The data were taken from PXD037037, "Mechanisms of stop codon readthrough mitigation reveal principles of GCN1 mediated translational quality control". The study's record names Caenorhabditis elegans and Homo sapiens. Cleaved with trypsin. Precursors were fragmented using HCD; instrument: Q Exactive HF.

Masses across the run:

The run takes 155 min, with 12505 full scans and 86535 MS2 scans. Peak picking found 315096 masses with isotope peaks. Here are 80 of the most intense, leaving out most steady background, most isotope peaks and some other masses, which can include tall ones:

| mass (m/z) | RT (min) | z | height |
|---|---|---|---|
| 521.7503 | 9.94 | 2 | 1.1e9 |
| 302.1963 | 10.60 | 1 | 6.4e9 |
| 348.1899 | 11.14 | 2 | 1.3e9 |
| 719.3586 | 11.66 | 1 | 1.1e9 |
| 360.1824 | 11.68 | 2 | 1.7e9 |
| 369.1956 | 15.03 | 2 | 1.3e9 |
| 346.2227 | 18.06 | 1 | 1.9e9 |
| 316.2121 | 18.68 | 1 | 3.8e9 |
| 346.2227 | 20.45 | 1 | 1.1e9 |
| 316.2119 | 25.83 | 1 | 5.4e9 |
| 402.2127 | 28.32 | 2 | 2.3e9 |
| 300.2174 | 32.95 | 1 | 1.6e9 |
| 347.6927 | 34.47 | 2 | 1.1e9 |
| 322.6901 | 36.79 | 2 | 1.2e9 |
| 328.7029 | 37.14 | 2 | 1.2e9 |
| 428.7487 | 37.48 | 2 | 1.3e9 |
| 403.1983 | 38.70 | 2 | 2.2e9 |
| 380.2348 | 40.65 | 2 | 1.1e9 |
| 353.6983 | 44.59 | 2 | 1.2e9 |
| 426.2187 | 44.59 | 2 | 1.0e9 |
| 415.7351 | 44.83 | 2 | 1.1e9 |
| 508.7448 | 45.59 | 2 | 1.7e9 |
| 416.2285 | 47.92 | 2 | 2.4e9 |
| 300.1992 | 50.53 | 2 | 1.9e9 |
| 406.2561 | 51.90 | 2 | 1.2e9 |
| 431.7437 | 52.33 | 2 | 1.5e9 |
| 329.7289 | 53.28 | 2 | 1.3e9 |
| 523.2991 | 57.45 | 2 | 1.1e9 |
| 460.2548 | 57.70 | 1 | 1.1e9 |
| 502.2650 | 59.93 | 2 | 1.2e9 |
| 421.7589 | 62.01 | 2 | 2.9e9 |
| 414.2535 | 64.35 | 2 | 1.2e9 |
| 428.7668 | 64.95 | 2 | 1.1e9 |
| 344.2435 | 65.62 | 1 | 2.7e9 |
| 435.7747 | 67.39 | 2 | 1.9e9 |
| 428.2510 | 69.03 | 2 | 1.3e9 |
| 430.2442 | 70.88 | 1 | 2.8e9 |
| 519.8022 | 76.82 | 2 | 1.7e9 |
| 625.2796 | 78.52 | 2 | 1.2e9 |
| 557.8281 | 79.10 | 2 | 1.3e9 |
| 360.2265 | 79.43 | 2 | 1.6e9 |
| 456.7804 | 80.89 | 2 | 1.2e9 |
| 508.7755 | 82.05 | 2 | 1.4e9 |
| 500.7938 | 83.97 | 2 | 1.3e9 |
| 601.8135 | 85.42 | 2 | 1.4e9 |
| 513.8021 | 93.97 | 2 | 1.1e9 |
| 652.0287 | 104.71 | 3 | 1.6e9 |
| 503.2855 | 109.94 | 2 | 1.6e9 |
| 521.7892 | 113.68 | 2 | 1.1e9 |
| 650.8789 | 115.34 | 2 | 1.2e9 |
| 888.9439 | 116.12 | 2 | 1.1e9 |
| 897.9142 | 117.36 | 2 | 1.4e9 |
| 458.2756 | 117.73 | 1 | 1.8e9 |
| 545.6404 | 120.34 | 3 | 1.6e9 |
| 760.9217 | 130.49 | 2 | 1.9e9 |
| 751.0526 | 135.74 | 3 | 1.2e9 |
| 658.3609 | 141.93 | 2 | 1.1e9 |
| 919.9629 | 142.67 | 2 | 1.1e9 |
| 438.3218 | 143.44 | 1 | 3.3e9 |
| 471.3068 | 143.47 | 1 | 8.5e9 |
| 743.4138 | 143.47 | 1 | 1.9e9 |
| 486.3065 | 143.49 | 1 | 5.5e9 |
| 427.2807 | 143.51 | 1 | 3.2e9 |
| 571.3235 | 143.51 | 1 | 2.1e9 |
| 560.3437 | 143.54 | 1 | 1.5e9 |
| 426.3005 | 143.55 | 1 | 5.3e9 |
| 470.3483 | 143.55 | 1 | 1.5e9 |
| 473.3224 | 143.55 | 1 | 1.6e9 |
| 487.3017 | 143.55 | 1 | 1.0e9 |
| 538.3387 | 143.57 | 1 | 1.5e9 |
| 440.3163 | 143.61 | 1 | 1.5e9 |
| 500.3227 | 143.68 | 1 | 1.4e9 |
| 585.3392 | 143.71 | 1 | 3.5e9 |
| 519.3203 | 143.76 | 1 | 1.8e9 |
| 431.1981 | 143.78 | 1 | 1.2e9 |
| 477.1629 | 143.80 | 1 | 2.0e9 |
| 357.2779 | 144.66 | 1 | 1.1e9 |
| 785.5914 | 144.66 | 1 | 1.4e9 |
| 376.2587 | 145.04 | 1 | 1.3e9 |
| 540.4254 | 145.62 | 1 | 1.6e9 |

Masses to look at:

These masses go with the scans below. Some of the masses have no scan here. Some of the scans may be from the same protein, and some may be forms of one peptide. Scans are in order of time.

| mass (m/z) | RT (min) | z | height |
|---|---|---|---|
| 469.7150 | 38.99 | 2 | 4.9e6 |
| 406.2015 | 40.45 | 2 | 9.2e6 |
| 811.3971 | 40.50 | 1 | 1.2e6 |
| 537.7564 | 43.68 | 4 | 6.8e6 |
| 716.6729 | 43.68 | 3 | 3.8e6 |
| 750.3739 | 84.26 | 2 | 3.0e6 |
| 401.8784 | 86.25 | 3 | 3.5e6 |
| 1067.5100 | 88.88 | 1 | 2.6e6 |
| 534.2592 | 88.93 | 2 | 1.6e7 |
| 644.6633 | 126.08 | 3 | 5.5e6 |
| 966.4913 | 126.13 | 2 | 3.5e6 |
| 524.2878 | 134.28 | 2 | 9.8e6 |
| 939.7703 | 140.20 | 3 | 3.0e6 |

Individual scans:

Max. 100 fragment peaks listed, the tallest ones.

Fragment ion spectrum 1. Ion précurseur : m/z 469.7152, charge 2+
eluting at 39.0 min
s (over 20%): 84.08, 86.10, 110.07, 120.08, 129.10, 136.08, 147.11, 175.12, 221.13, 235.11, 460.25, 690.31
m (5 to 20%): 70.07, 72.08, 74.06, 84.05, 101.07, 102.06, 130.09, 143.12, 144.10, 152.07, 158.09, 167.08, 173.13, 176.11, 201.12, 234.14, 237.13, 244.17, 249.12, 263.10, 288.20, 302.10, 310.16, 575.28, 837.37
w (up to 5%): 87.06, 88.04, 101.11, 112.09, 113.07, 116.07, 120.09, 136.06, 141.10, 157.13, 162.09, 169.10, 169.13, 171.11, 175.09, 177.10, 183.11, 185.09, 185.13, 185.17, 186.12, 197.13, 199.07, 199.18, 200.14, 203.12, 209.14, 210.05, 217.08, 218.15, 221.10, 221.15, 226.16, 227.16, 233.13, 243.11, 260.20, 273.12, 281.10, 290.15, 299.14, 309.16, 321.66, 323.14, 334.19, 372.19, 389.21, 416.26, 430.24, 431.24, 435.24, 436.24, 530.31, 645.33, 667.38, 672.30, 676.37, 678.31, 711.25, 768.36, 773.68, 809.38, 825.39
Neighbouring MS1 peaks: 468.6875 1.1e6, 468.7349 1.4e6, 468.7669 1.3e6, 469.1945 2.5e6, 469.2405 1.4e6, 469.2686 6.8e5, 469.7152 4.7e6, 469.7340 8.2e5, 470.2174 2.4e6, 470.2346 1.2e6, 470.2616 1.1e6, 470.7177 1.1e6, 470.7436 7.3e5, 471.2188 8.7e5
Best candidate: TFDDAVDR
Confidence: very high, 99%
Not ruled out: none
From: Innexin-3 (inx-3, Q19746)
Ions assigned: 221.13 -> a2+ | 120.08 -> imm(F) | 175.12 -> y1+ | 690.31 -> y6+ | 460.25 -> y4+ | 72.08 -> imm(V) | 74.06 -> a1+ | 575.28 -> y5+ | 158.09 -> y1-NH3+ | 302.10 -> internal DDA | 249.12 -> b2+ | 837.37 -> y7+ | 273.12 -> y2-NH3+ | 112.09 -> imm(R-NH3) | 389.21 -> y3+ | 88.04 -> imm(D) | 672.30 -> y6-H2O+ | 290.15 -> y2+ | 372.19 -> y3-NH3+

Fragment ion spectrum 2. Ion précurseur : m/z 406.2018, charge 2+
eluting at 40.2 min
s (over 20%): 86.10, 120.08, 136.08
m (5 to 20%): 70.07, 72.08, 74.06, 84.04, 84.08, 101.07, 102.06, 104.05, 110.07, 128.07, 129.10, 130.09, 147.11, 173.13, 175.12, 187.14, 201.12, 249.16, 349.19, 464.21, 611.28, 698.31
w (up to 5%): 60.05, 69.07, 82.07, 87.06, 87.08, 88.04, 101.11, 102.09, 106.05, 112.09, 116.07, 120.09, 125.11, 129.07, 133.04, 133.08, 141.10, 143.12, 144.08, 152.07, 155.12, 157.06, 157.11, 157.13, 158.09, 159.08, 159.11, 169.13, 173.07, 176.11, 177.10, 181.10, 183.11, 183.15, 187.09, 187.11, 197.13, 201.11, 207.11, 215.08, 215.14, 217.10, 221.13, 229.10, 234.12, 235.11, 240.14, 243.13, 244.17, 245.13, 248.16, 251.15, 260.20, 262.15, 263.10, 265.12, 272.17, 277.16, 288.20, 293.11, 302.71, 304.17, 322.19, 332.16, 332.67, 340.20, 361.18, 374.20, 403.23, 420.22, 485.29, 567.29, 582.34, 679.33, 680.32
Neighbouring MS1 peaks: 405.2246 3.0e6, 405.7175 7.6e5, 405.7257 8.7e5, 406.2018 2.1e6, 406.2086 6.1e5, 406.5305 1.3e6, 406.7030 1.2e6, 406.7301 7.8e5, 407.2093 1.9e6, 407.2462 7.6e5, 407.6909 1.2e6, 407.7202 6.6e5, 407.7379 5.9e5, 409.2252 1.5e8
Best candidate: LSFDSSR
Confidence: very high, 99%
Not ruled out: none
From: Innexin-3 (inx-3, Q19746)
Ions assigned: 86.10 -> imm(L/I) | 120.08 -> imm(F) | 175.12 -> y1+ | 201.12 -> b2+ | 349.19 -> y3+ | 173.13 -> a2+ | 698.31 -> y6+ | 611.28 -> y5+ | 464.21 -> y4+ | 158.09 -> y1-NH3+ | 60.05 -> imm(S) | 112.09 -> imm(R-NH3) | 332.16 -> y3-NH3+ | 88.04 -> imm(D) | 245.13 -> y2-NH3+ | 183.11 -> b2-H2O+ | 262.15 -> y2+ | 157.11 -> y1-H2O+

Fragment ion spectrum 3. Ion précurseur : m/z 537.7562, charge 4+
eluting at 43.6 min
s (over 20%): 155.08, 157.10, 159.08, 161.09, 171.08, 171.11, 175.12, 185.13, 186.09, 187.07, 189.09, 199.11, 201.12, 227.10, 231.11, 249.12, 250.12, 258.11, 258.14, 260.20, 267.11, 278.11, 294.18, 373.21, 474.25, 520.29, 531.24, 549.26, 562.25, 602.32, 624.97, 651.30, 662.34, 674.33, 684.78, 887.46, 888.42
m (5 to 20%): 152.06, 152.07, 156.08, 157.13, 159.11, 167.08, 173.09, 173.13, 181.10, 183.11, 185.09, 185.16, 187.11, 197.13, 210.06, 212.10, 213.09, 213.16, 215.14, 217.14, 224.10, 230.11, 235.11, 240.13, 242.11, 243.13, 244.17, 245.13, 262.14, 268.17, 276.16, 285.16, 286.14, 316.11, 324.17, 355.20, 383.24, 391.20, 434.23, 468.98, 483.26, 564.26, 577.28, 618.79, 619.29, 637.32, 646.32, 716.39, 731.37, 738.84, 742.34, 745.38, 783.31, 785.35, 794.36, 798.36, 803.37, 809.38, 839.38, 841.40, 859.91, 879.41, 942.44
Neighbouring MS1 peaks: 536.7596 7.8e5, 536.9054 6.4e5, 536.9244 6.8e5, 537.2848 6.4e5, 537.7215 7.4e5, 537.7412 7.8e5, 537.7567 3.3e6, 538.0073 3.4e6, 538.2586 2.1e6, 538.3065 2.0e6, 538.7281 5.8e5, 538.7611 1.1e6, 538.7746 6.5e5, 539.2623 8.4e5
Best candidate: STSPGLEEGHHEHLYTPEK
Confidence: very high, 99%
Not ruled out: none
From: Innexin-3 (inx-3, Q19746)
Ions assigned: 373.21 -> y3+ | 171.08 -> b2-H2O+ | 161.09 -> a2+ | 888.42 -> y15++ | 189.09 -> b2+ | 258.11 -> b3-H2O+ | 258.14 -> y2-H2O+ | 624.97 -> y16+++ | 674.33 -> y11++ | 474.25 -> y4+ | 887.46 -> y7+ | 794.36 -> y13-H2O++ | 803.37 -> y13++ | 242.11 -> internal SPG | 224.10 -> internal SPG-H2O | 276.16 -> y2+ | 637.32 -> y5+ | 577.28 -> y9++ | 738.84 -> y12++ | 316.11 -> internal EEG | 286.14 -> internal TSP | 859.91 -> y14++ | 879.41 -> b16-H2O++ | 187.11 -> y3++ | 268.17 -> internal PGL | 468.98 -> y16++++ | 355.20 -> y3-H2O+

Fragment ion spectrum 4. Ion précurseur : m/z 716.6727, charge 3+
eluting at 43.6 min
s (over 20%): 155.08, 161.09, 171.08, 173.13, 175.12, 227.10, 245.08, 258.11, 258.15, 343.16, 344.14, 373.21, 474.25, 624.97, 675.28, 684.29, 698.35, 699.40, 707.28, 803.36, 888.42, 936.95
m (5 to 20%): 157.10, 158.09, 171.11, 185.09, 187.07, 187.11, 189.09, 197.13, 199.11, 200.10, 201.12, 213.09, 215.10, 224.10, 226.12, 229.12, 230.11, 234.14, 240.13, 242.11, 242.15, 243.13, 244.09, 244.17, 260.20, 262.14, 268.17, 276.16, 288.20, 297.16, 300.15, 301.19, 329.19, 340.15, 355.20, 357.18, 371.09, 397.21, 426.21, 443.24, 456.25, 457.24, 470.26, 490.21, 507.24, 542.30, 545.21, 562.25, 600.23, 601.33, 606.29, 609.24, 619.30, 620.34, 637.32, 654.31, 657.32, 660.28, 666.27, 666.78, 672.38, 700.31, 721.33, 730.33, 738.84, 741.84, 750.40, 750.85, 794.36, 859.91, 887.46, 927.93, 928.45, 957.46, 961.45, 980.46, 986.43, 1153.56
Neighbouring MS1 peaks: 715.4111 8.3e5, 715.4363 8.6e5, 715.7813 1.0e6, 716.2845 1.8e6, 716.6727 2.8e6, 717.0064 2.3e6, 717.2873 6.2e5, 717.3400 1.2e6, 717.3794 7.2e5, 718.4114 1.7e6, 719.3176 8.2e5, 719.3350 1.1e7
The same neutral mass as scan 3, at another charge and at about the same time. The peaks in common include that scan's y4+, y5+, y7+, y12++, y13++, y14++, y15++ and y16+++.
Best candidate: STSPGLEEGHHEHLYTPEK
Confidence: very high, 99%
Not ruled out: none
From: Innexin-3 (inx-3, Q19746)
Ions assigned: 373.21 -> y3+ | 171.08 -> b2-H2O+ | 624.97 -> y16+++ | 888.42 -> y15++ | 936.95 -> y16++ | 258.11 -> b3-H2O+ | 474.25 -> y4+ | 343.16 -> internal TSPG | 258.15 -> y2-H2O+ | 161.09 -> a2+ | 803.36 -> y13++ | 189.09 -> b2+ | 619.30 -> y5-H2O+ | 456.25 -> y4-H2O+ | 928.45 -> y16-NH3++ | 637.32 -> y5+ | 654.31 -> b7-H2O+ | 794.36 -> y13-H2O++ | 738.84 -> y12++ | 242.11 -> internal SPG | 224.10 -> internal SPG-H2O | 276.16 -> y2+ | 859.91 -> y14++ | 980.46 -> y17++ | 887.46 -> y7+ | 730.33 -> y12-NH3++ | 927.93 -> b17-H2O++ | 187.11 -> y3++ | 355.20 -> y3-H2O+ | 300.15 -> internal GLE | 229.12 -> y4-NH3++ | 750.40 -> y6+ | 268.17 -> internal PGL | 397.21 -> internal PGLE | 1153.56 -> y9+

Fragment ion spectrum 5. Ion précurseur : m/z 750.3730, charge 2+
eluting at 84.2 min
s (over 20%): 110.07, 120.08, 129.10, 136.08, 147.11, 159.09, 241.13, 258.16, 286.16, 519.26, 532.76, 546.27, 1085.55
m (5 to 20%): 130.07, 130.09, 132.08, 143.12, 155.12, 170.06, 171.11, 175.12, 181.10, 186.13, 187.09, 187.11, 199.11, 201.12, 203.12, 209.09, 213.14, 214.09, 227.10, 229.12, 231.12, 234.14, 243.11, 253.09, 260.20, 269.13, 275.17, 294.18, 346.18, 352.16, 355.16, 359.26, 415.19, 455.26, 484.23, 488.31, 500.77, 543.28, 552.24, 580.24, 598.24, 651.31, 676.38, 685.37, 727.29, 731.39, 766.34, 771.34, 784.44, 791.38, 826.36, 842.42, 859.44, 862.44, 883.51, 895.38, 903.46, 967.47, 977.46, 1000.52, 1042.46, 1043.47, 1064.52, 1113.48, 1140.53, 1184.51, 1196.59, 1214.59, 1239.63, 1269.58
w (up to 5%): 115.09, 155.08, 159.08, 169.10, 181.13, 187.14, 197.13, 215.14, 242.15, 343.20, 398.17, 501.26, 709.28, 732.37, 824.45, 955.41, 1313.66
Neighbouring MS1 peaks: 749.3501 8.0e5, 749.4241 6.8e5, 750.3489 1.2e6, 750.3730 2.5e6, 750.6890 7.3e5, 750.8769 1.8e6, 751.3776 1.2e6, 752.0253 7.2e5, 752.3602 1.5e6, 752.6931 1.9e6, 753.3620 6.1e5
Best candidate: WVEPEQNEEVLK
Confidence: very high, 99%
Not ruled out: none
From: Kinetochore null protein 2 (knl-2, O44548)
Ions assigned: 258.16 -> a2+ | 1085.55 -> y9+ | 147.11 -> y1+ | 286.16 -> b2+ | 159.09 -> imm(W) | 129.10 -> y1-H2O+ | 130.09 -> y1-NH3+ | 1214.59 -> y10+ | 260.20 -> y2+ | 543.28 -> y9++ | 1196.59 -> y10-H2O+ | 355.16 -> internal PEQ | 731.39 -> y6+ | 415.19 -> b3+ | 488.31 -> y4+ | 359.26 -> y3+ | 598.24 -> internal PEQNE | 727.29 -> internal PEQNEE | 859.44 -> y7+ | 842.42 -> y7-NH3+ | 1313.66 -> y11+

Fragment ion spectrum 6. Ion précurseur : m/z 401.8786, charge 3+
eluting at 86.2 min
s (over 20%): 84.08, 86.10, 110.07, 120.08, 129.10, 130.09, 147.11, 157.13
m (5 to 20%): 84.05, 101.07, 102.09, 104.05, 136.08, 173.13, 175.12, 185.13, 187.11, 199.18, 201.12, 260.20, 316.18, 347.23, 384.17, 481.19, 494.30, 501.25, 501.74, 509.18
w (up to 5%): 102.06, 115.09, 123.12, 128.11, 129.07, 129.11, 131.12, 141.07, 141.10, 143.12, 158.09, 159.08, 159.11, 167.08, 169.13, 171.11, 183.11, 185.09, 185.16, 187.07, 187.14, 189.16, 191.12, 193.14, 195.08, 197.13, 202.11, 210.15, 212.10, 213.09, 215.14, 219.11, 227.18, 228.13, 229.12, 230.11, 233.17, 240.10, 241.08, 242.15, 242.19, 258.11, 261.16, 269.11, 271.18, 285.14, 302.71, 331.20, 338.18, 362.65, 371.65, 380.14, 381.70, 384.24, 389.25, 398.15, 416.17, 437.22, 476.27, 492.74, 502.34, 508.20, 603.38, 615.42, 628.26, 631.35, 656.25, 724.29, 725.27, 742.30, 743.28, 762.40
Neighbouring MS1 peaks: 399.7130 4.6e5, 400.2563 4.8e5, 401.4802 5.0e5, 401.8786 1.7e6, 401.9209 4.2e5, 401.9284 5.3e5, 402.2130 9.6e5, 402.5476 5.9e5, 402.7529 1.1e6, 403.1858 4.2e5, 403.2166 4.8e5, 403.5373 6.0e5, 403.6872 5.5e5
Best candidate: ALQEMHFSLK
Confidence: very high, 99%
Not ruled out: none
From: Ribosome maturation protein SBDS (sbds-1, Q23202)
Ions assigned: 86.10 -> imm(L/I) | 157.13 -> a2+ | 147.11 -> y1+ | 129.10 -> y1-H2O+ | 120.08 -> imm(F) | 130.09 -> y1-NH3+ | 110.07 -> imm(H) | 84.08 -> imm(K-NH3) | 501.74 -> y8-NH3++ | 260.20 -> y2+ | 84.05 -> imm(E-H2O) | 185.13 -> b2+ | 101.07 -> imm(Q) | 494.30 -> y4+ | 173.13 -> internal SL-CO | 501.25 -> y8-H2O++ | 201.12 -> internal SL | 104.05 -> imm(M) | 347.23 -> y3+ | 316.18 -> y5++ | 631.35 -> y5+ | 269.11 -> internal MH | 437.22 -> y7-H2O++ | 102.06 -> imm(E) | 242.15 -> internal LQ | 230.11 -> internal QE-CO | 285.14 -> internal HF | 762.40 -> y6+ | 398.15 -> internal EMH | 240.10 -> internal QE-H2O | 183.11 -> internal SL-H2O | 381.70 -> y6++ | 242.19 -> y2-H2O+ | 380.14 -> internal EMH-H2O | 258.11 -> internal QE

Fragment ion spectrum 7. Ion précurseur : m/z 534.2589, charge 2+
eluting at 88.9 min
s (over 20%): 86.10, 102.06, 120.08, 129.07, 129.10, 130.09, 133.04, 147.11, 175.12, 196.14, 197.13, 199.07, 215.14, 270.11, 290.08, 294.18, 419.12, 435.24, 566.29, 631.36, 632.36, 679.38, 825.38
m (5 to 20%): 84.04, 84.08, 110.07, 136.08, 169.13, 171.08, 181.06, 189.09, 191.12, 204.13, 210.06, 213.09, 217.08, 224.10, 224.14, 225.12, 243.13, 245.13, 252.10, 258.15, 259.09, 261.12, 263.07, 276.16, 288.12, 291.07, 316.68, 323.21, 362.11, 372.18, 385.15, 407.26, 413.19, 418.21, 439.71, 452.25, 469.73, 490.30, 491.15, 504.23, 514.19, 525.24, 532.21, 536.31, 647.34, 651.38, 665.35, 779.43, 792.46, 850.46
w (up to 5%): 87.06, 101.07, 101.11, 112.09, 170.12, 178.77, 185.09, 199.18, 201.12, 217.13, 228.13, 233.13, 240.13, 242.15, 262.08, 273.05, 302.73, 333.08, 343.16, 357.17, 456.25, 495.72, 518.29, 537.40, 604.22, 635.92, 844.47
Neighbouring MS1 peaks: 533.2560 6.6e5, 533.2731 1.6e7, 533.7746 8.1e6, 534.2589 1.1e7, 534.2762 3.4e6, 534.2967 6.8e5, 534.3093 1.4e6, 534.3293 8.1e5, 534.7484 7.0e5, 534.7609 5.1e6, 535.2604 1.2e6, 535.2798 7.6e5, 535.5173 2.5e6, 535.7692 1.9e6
Best candidate: EIC[Carbamidomethyl]EELFK
Confidence: very high, 99%
Not ruled out: none
From: Innexin-3 (inx-3, Q19746)
Ions assigned: 120.08 -> imm(F) | 86.10 -> imm(L/I) | 215.14 -> a2+ | 133.04 -> imm(C(cam)) | 147.11 -> y1+ | 129.10 -> y1-H2O+ | 419.12 -> internal C[Carbamidomethyl]EE | 294.18 -> y2+ | 130.09 -> y1-NH3+ | 102.06 -> a1+ | 825.38 -> y6+ | 84.04 -> imm(E-H2O) | 84.08 -> imm(K-NH3) | 536.31 -> y4+ | 665.35 -> y5+ | 532.21 -> b4+ | 407.26 -> y3+ | 385.15 -> b3-H2O+ | 243.13 -> b2+ | 372.18 -> internal EEL | 413.19 -> y6++ | 225.12 -> b2-H2O+ | 514.19 -> b4-H2O+ | 647.34 -> y5-H2O+ | 518.29 -> y4-H2O+ | 101.11 -> imm(K)

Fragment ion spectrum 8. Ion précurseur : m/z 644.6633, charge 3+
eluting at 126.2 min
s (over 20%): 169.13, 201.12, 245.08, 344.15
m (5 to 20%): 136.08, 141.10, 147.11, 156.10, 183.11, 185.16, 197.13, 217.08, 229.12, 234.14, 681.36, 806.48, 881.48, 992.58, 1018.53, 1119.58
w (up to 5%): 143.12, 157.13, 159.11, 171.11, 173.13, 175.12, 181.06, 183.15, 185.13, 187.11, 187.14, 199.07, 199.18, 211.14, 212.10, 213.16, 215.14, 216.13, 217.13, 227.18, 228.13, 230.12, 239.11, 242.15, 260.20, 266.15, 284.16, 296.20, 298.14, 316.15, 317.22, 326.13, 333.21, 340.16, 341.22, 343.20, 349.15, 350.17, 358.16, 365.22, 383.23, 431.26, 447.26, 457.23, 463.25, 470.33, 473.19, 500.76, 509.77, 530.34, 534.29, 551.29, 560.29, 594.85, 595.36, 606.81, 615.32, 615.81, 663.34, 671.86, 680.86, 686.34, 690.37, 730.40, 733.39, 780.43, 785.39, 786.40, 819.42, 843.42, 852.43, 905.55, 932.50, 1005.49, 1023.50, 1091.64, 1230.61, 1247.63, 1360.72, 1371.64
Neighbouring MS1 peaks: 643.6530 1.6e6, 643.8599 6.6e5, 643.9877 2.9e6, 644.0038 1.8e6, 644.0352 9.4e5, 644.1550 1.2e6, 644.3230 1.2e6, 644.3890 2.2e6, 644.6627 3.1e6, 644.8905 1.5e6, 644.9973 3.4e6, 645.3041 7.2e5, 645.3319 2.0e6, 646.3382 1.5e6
Best candidate: DIDEVLQTHTVFSNVSK
Confidence: very high, 99%
Not ruled out: none
From: Ribosome maturation protein SBDS (sbds-1, Q23202)
Ions assigned: 201.12 -> a2+ | 245.08 -> internal DE | 344.15 -> b3+ | 229.12 -> b2+ | 234.14 -> y2+ | 147.11 -> y1+ | 681.36 -> y6+ | 217.08 -> internal DE-CO | 1119.58 -> y10+ | 185.16 -> internal VL-CO | 1018.53 -> y9+ | 881.48 -> y8+ | 680.86 -> y12++ | 534.29 -> y5+ | 242.15 -> internal LQ | 852.43 -> y15++ | 187.11 -> internal VS | 615.81 -> y11-NH3++ | 216.13 -> y2-H2O+ | 213.16 -> internal VL | 341.22 -> internal VLQ | 239.11 -> internal TH | 730.40 -> y13++ | 159.11 -> internal VS-CO | 780.43 -> y7+ | 560.29 -> y10++ | 457.23 -> internal IDEV | 509.77 -> y9++ | 473.19 -> b4+ | 615.32 -> y11-H2O++ | 1247.63 -> y11+ | 671.86 -> y12-H2O++ | 333.21 -> y3+ | 551.29 -> y10-H2O++ | 447.26 -> y4+ | 786.40 -> y14-NH3++ | 1230.61 -> y11-NH3+ | 358.16 -> internal IDE | 349.15 -> internal FSN | 1360.72 -> y12+ | 343.20 -> internal LQT | 326.13 -> b3-H2O+ | 843.42 -> y15-H2O++ | 663.34 -> y6-H2O+ | 500.76 -> y9-H2O++ | 316.15 -> a3+

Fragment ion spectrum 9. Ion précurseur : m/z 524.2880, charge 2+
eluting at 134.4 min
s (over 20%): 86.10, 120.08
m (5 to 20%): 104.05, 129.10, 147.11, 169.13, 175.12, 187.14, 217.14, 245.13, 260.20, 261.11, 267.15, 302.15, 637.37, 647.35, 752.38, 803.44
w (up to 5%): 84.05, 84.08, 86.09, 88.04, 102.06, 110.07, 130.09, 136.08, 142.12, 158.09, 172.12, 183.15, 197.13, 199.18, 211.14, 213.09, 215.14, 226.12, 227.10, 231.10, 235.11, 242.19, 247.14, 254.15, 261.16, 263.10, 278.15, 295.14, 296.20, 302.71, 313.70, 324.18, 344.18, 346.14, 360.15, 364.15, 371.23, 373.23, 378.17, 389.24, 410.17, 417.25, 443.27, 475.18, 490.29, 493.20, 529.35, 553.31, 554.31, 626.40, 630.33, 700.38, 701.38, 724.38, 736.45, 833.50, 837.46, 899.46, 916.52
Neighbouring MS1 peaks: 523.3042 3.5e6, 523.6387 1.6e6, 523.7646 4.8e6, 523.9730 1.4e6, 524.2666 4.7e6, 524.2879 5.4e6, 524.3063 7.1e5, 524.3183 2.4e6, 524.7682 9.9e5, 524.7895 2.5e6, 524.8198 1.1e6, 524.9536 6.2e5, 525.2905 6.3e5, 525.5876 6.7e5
Best candidate: MLGVPFIDR
Confidence: high, 95%
Not ruled out: none
From: Innexin-3 (inx-3, Q19746)
Ions assigned: 120.08 -> imm(F) | 86.10 -> imm(L/I) | 647.35 -> y5+ | 217.14 -> a2+ | 245.13 -> b2+ | 302.15 -> b3+ | 175.12 -> y1+ | 803.44 -> y7+ | 104.05 -> imm(M) | 169.13 -> internal VP-CO | 197.13 -> internal VP | 630.33 -> y5-NH3+ | 324.18 -> y5++ | 261.16 -> internal FI | 916.52 -> y8+ | 254.15 -> internal GVP | 158.09 -> y1-NH3+ | 88.04 -> imm(D)
Likely interfering peptide: FFDFTELK (2+), giving 147.11 -> y1+ | 260.20 -> y2+ | 295.14 -> b2+ | 389.24 -> y3+ | 410.17 -> b3+ | 490.29 -> y4+ | 752.38 -> y6+ | 899.46 -> y7+

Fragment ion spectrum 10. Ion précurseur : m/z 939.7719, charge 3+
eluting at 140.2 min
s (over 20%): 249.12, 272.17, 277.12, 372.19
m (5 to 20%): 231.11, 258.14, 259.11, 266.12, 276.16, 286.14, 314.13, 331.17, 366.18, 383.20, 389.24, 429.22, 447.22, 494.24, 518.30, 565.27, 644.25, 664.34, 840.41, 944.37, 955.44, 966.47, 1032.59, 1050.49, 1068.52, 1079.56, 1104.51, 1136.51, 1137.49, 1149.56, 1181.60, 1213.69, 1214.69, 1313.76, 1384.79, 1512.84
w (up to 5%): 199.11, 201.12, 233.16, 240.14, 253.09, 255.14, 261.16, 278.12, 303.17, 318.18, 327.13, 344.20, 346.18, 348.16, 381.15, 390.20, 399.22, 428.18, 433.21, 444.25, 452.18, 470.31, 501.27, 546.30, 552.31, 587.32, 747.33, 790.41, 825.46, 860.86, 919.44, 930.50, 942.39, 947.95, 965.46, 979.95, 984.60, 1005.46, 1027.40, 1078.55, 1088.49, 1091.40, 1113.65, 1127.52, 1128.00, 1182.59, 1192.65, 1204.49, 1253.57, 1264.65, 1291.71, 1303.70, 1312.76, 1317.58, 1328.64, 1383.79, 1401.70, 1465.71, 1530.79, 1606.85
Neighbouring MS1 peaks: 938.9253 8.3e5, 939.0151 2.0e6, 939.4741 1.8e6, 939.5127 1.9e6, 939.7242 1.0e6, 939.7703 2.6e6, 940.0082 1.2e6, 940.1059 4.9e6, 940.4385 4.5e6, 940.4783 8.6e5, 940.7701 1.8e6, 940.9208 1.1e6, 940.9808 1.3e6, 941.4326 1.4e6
Best candidate: EFLGVPTDSQDYHM[Oxidation]IIDSSNYIEK
Confidence: very high, 99%
Not ruled out: none
From: TNFR-Cys domain-containing protein (CELE_T02C5.1, H2L0K1)
Ions assigned: 249.12 -> a2+ | 277.12 -> b2+ | 372.19 -> b3-H2O+ | 1136.51 -> y19++ | 1104.51 -> y19-CH4SO++ | 429.22 -> b4-H2O+ | 447.22 -> b4+ | 258.14 -> y2-H2O+ | 644.25 -> internal PTDSQD | 840.41 -> y7+ | 276.16 -> y2+ | 1068.52 -> y9+ | 955.44 -> y8+ | 389.24 -> y3+ | 518.30 -> a5+ | 259.11 -> b2-H2O+ | 1181.60 -> y10+ | 314.13 -> internal PTD | 1264.65 -> y11-CH4SO+ | 390.20 -> b3+ | 552.31 -> y4+ | 318.18 -> internal FLG | 1401.70 -> y12-CH4SO+ | 1128.00 -> y19-NH3++ | 546.30 -> b5+ | 979.95 -> y16++ | 1465.71 -> y12+ | 1328.64 -> y11+ | 1127.52 -> y19-H2O++

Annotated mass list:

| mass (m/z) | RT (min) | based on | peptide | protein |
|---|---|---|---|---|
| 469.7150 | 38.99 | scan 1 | TFDDAVDR | inx-3 |
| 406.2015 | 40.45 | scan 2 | LSFDSSR | inx-3 |
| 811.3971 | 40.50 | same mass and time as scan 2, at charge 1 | LSFDSSR | inx-3 |
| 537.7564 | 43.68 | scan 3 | STSPGLEEGHHEHLYTPEK | inx-3 |
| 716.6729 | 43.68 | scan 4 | STSPGLEEGHHEHLYTPEK | inx-3 |
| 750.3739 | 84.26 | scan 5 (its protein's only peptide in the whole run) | WVEPEQNEEVLK | knl-2 (rests on one peptide) |
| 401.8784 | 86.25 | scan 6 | ALQEMHFSLK | sbds-1 |
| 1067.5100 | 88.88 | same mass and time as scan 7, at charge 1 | EIC[Carbamidomethyl]EELFK | inx-3 |
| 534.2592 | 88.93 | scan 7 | EIC[Carbamidomethyl]EELFK | inx-3 |
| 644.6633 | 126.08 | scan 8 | DIDEVLQTHTVFSNVSK | sbds-1 |
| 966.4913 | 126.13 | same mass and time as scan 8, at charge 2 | DIDEVLQTHTVFSNVSK | sbds-1 |
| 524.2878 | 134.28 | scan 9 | MLGVPFIDR | inx-3 |
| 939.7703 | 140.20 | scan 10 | EFLGVPTDSQDYHM[Oxidation]IIDSSNYIEK | TNFR-Cys domain-containing protein (H2L0K1) |

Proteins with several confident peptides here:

- Scans 1, 2, 3, 4, 7 and 9: 5 peptides of Innexin-3 (inx-3, Q19746). These scans cover residues 1-9, 19-26, 304-310, 362-369 and 389-407 of its 420 residues.
- Scans 6 and 8: 2 peptides of Ribosome maturation protein SBDS (sbds-1, Q23202). These scans cover residues 48-64 and 138-147 of its 253 residues.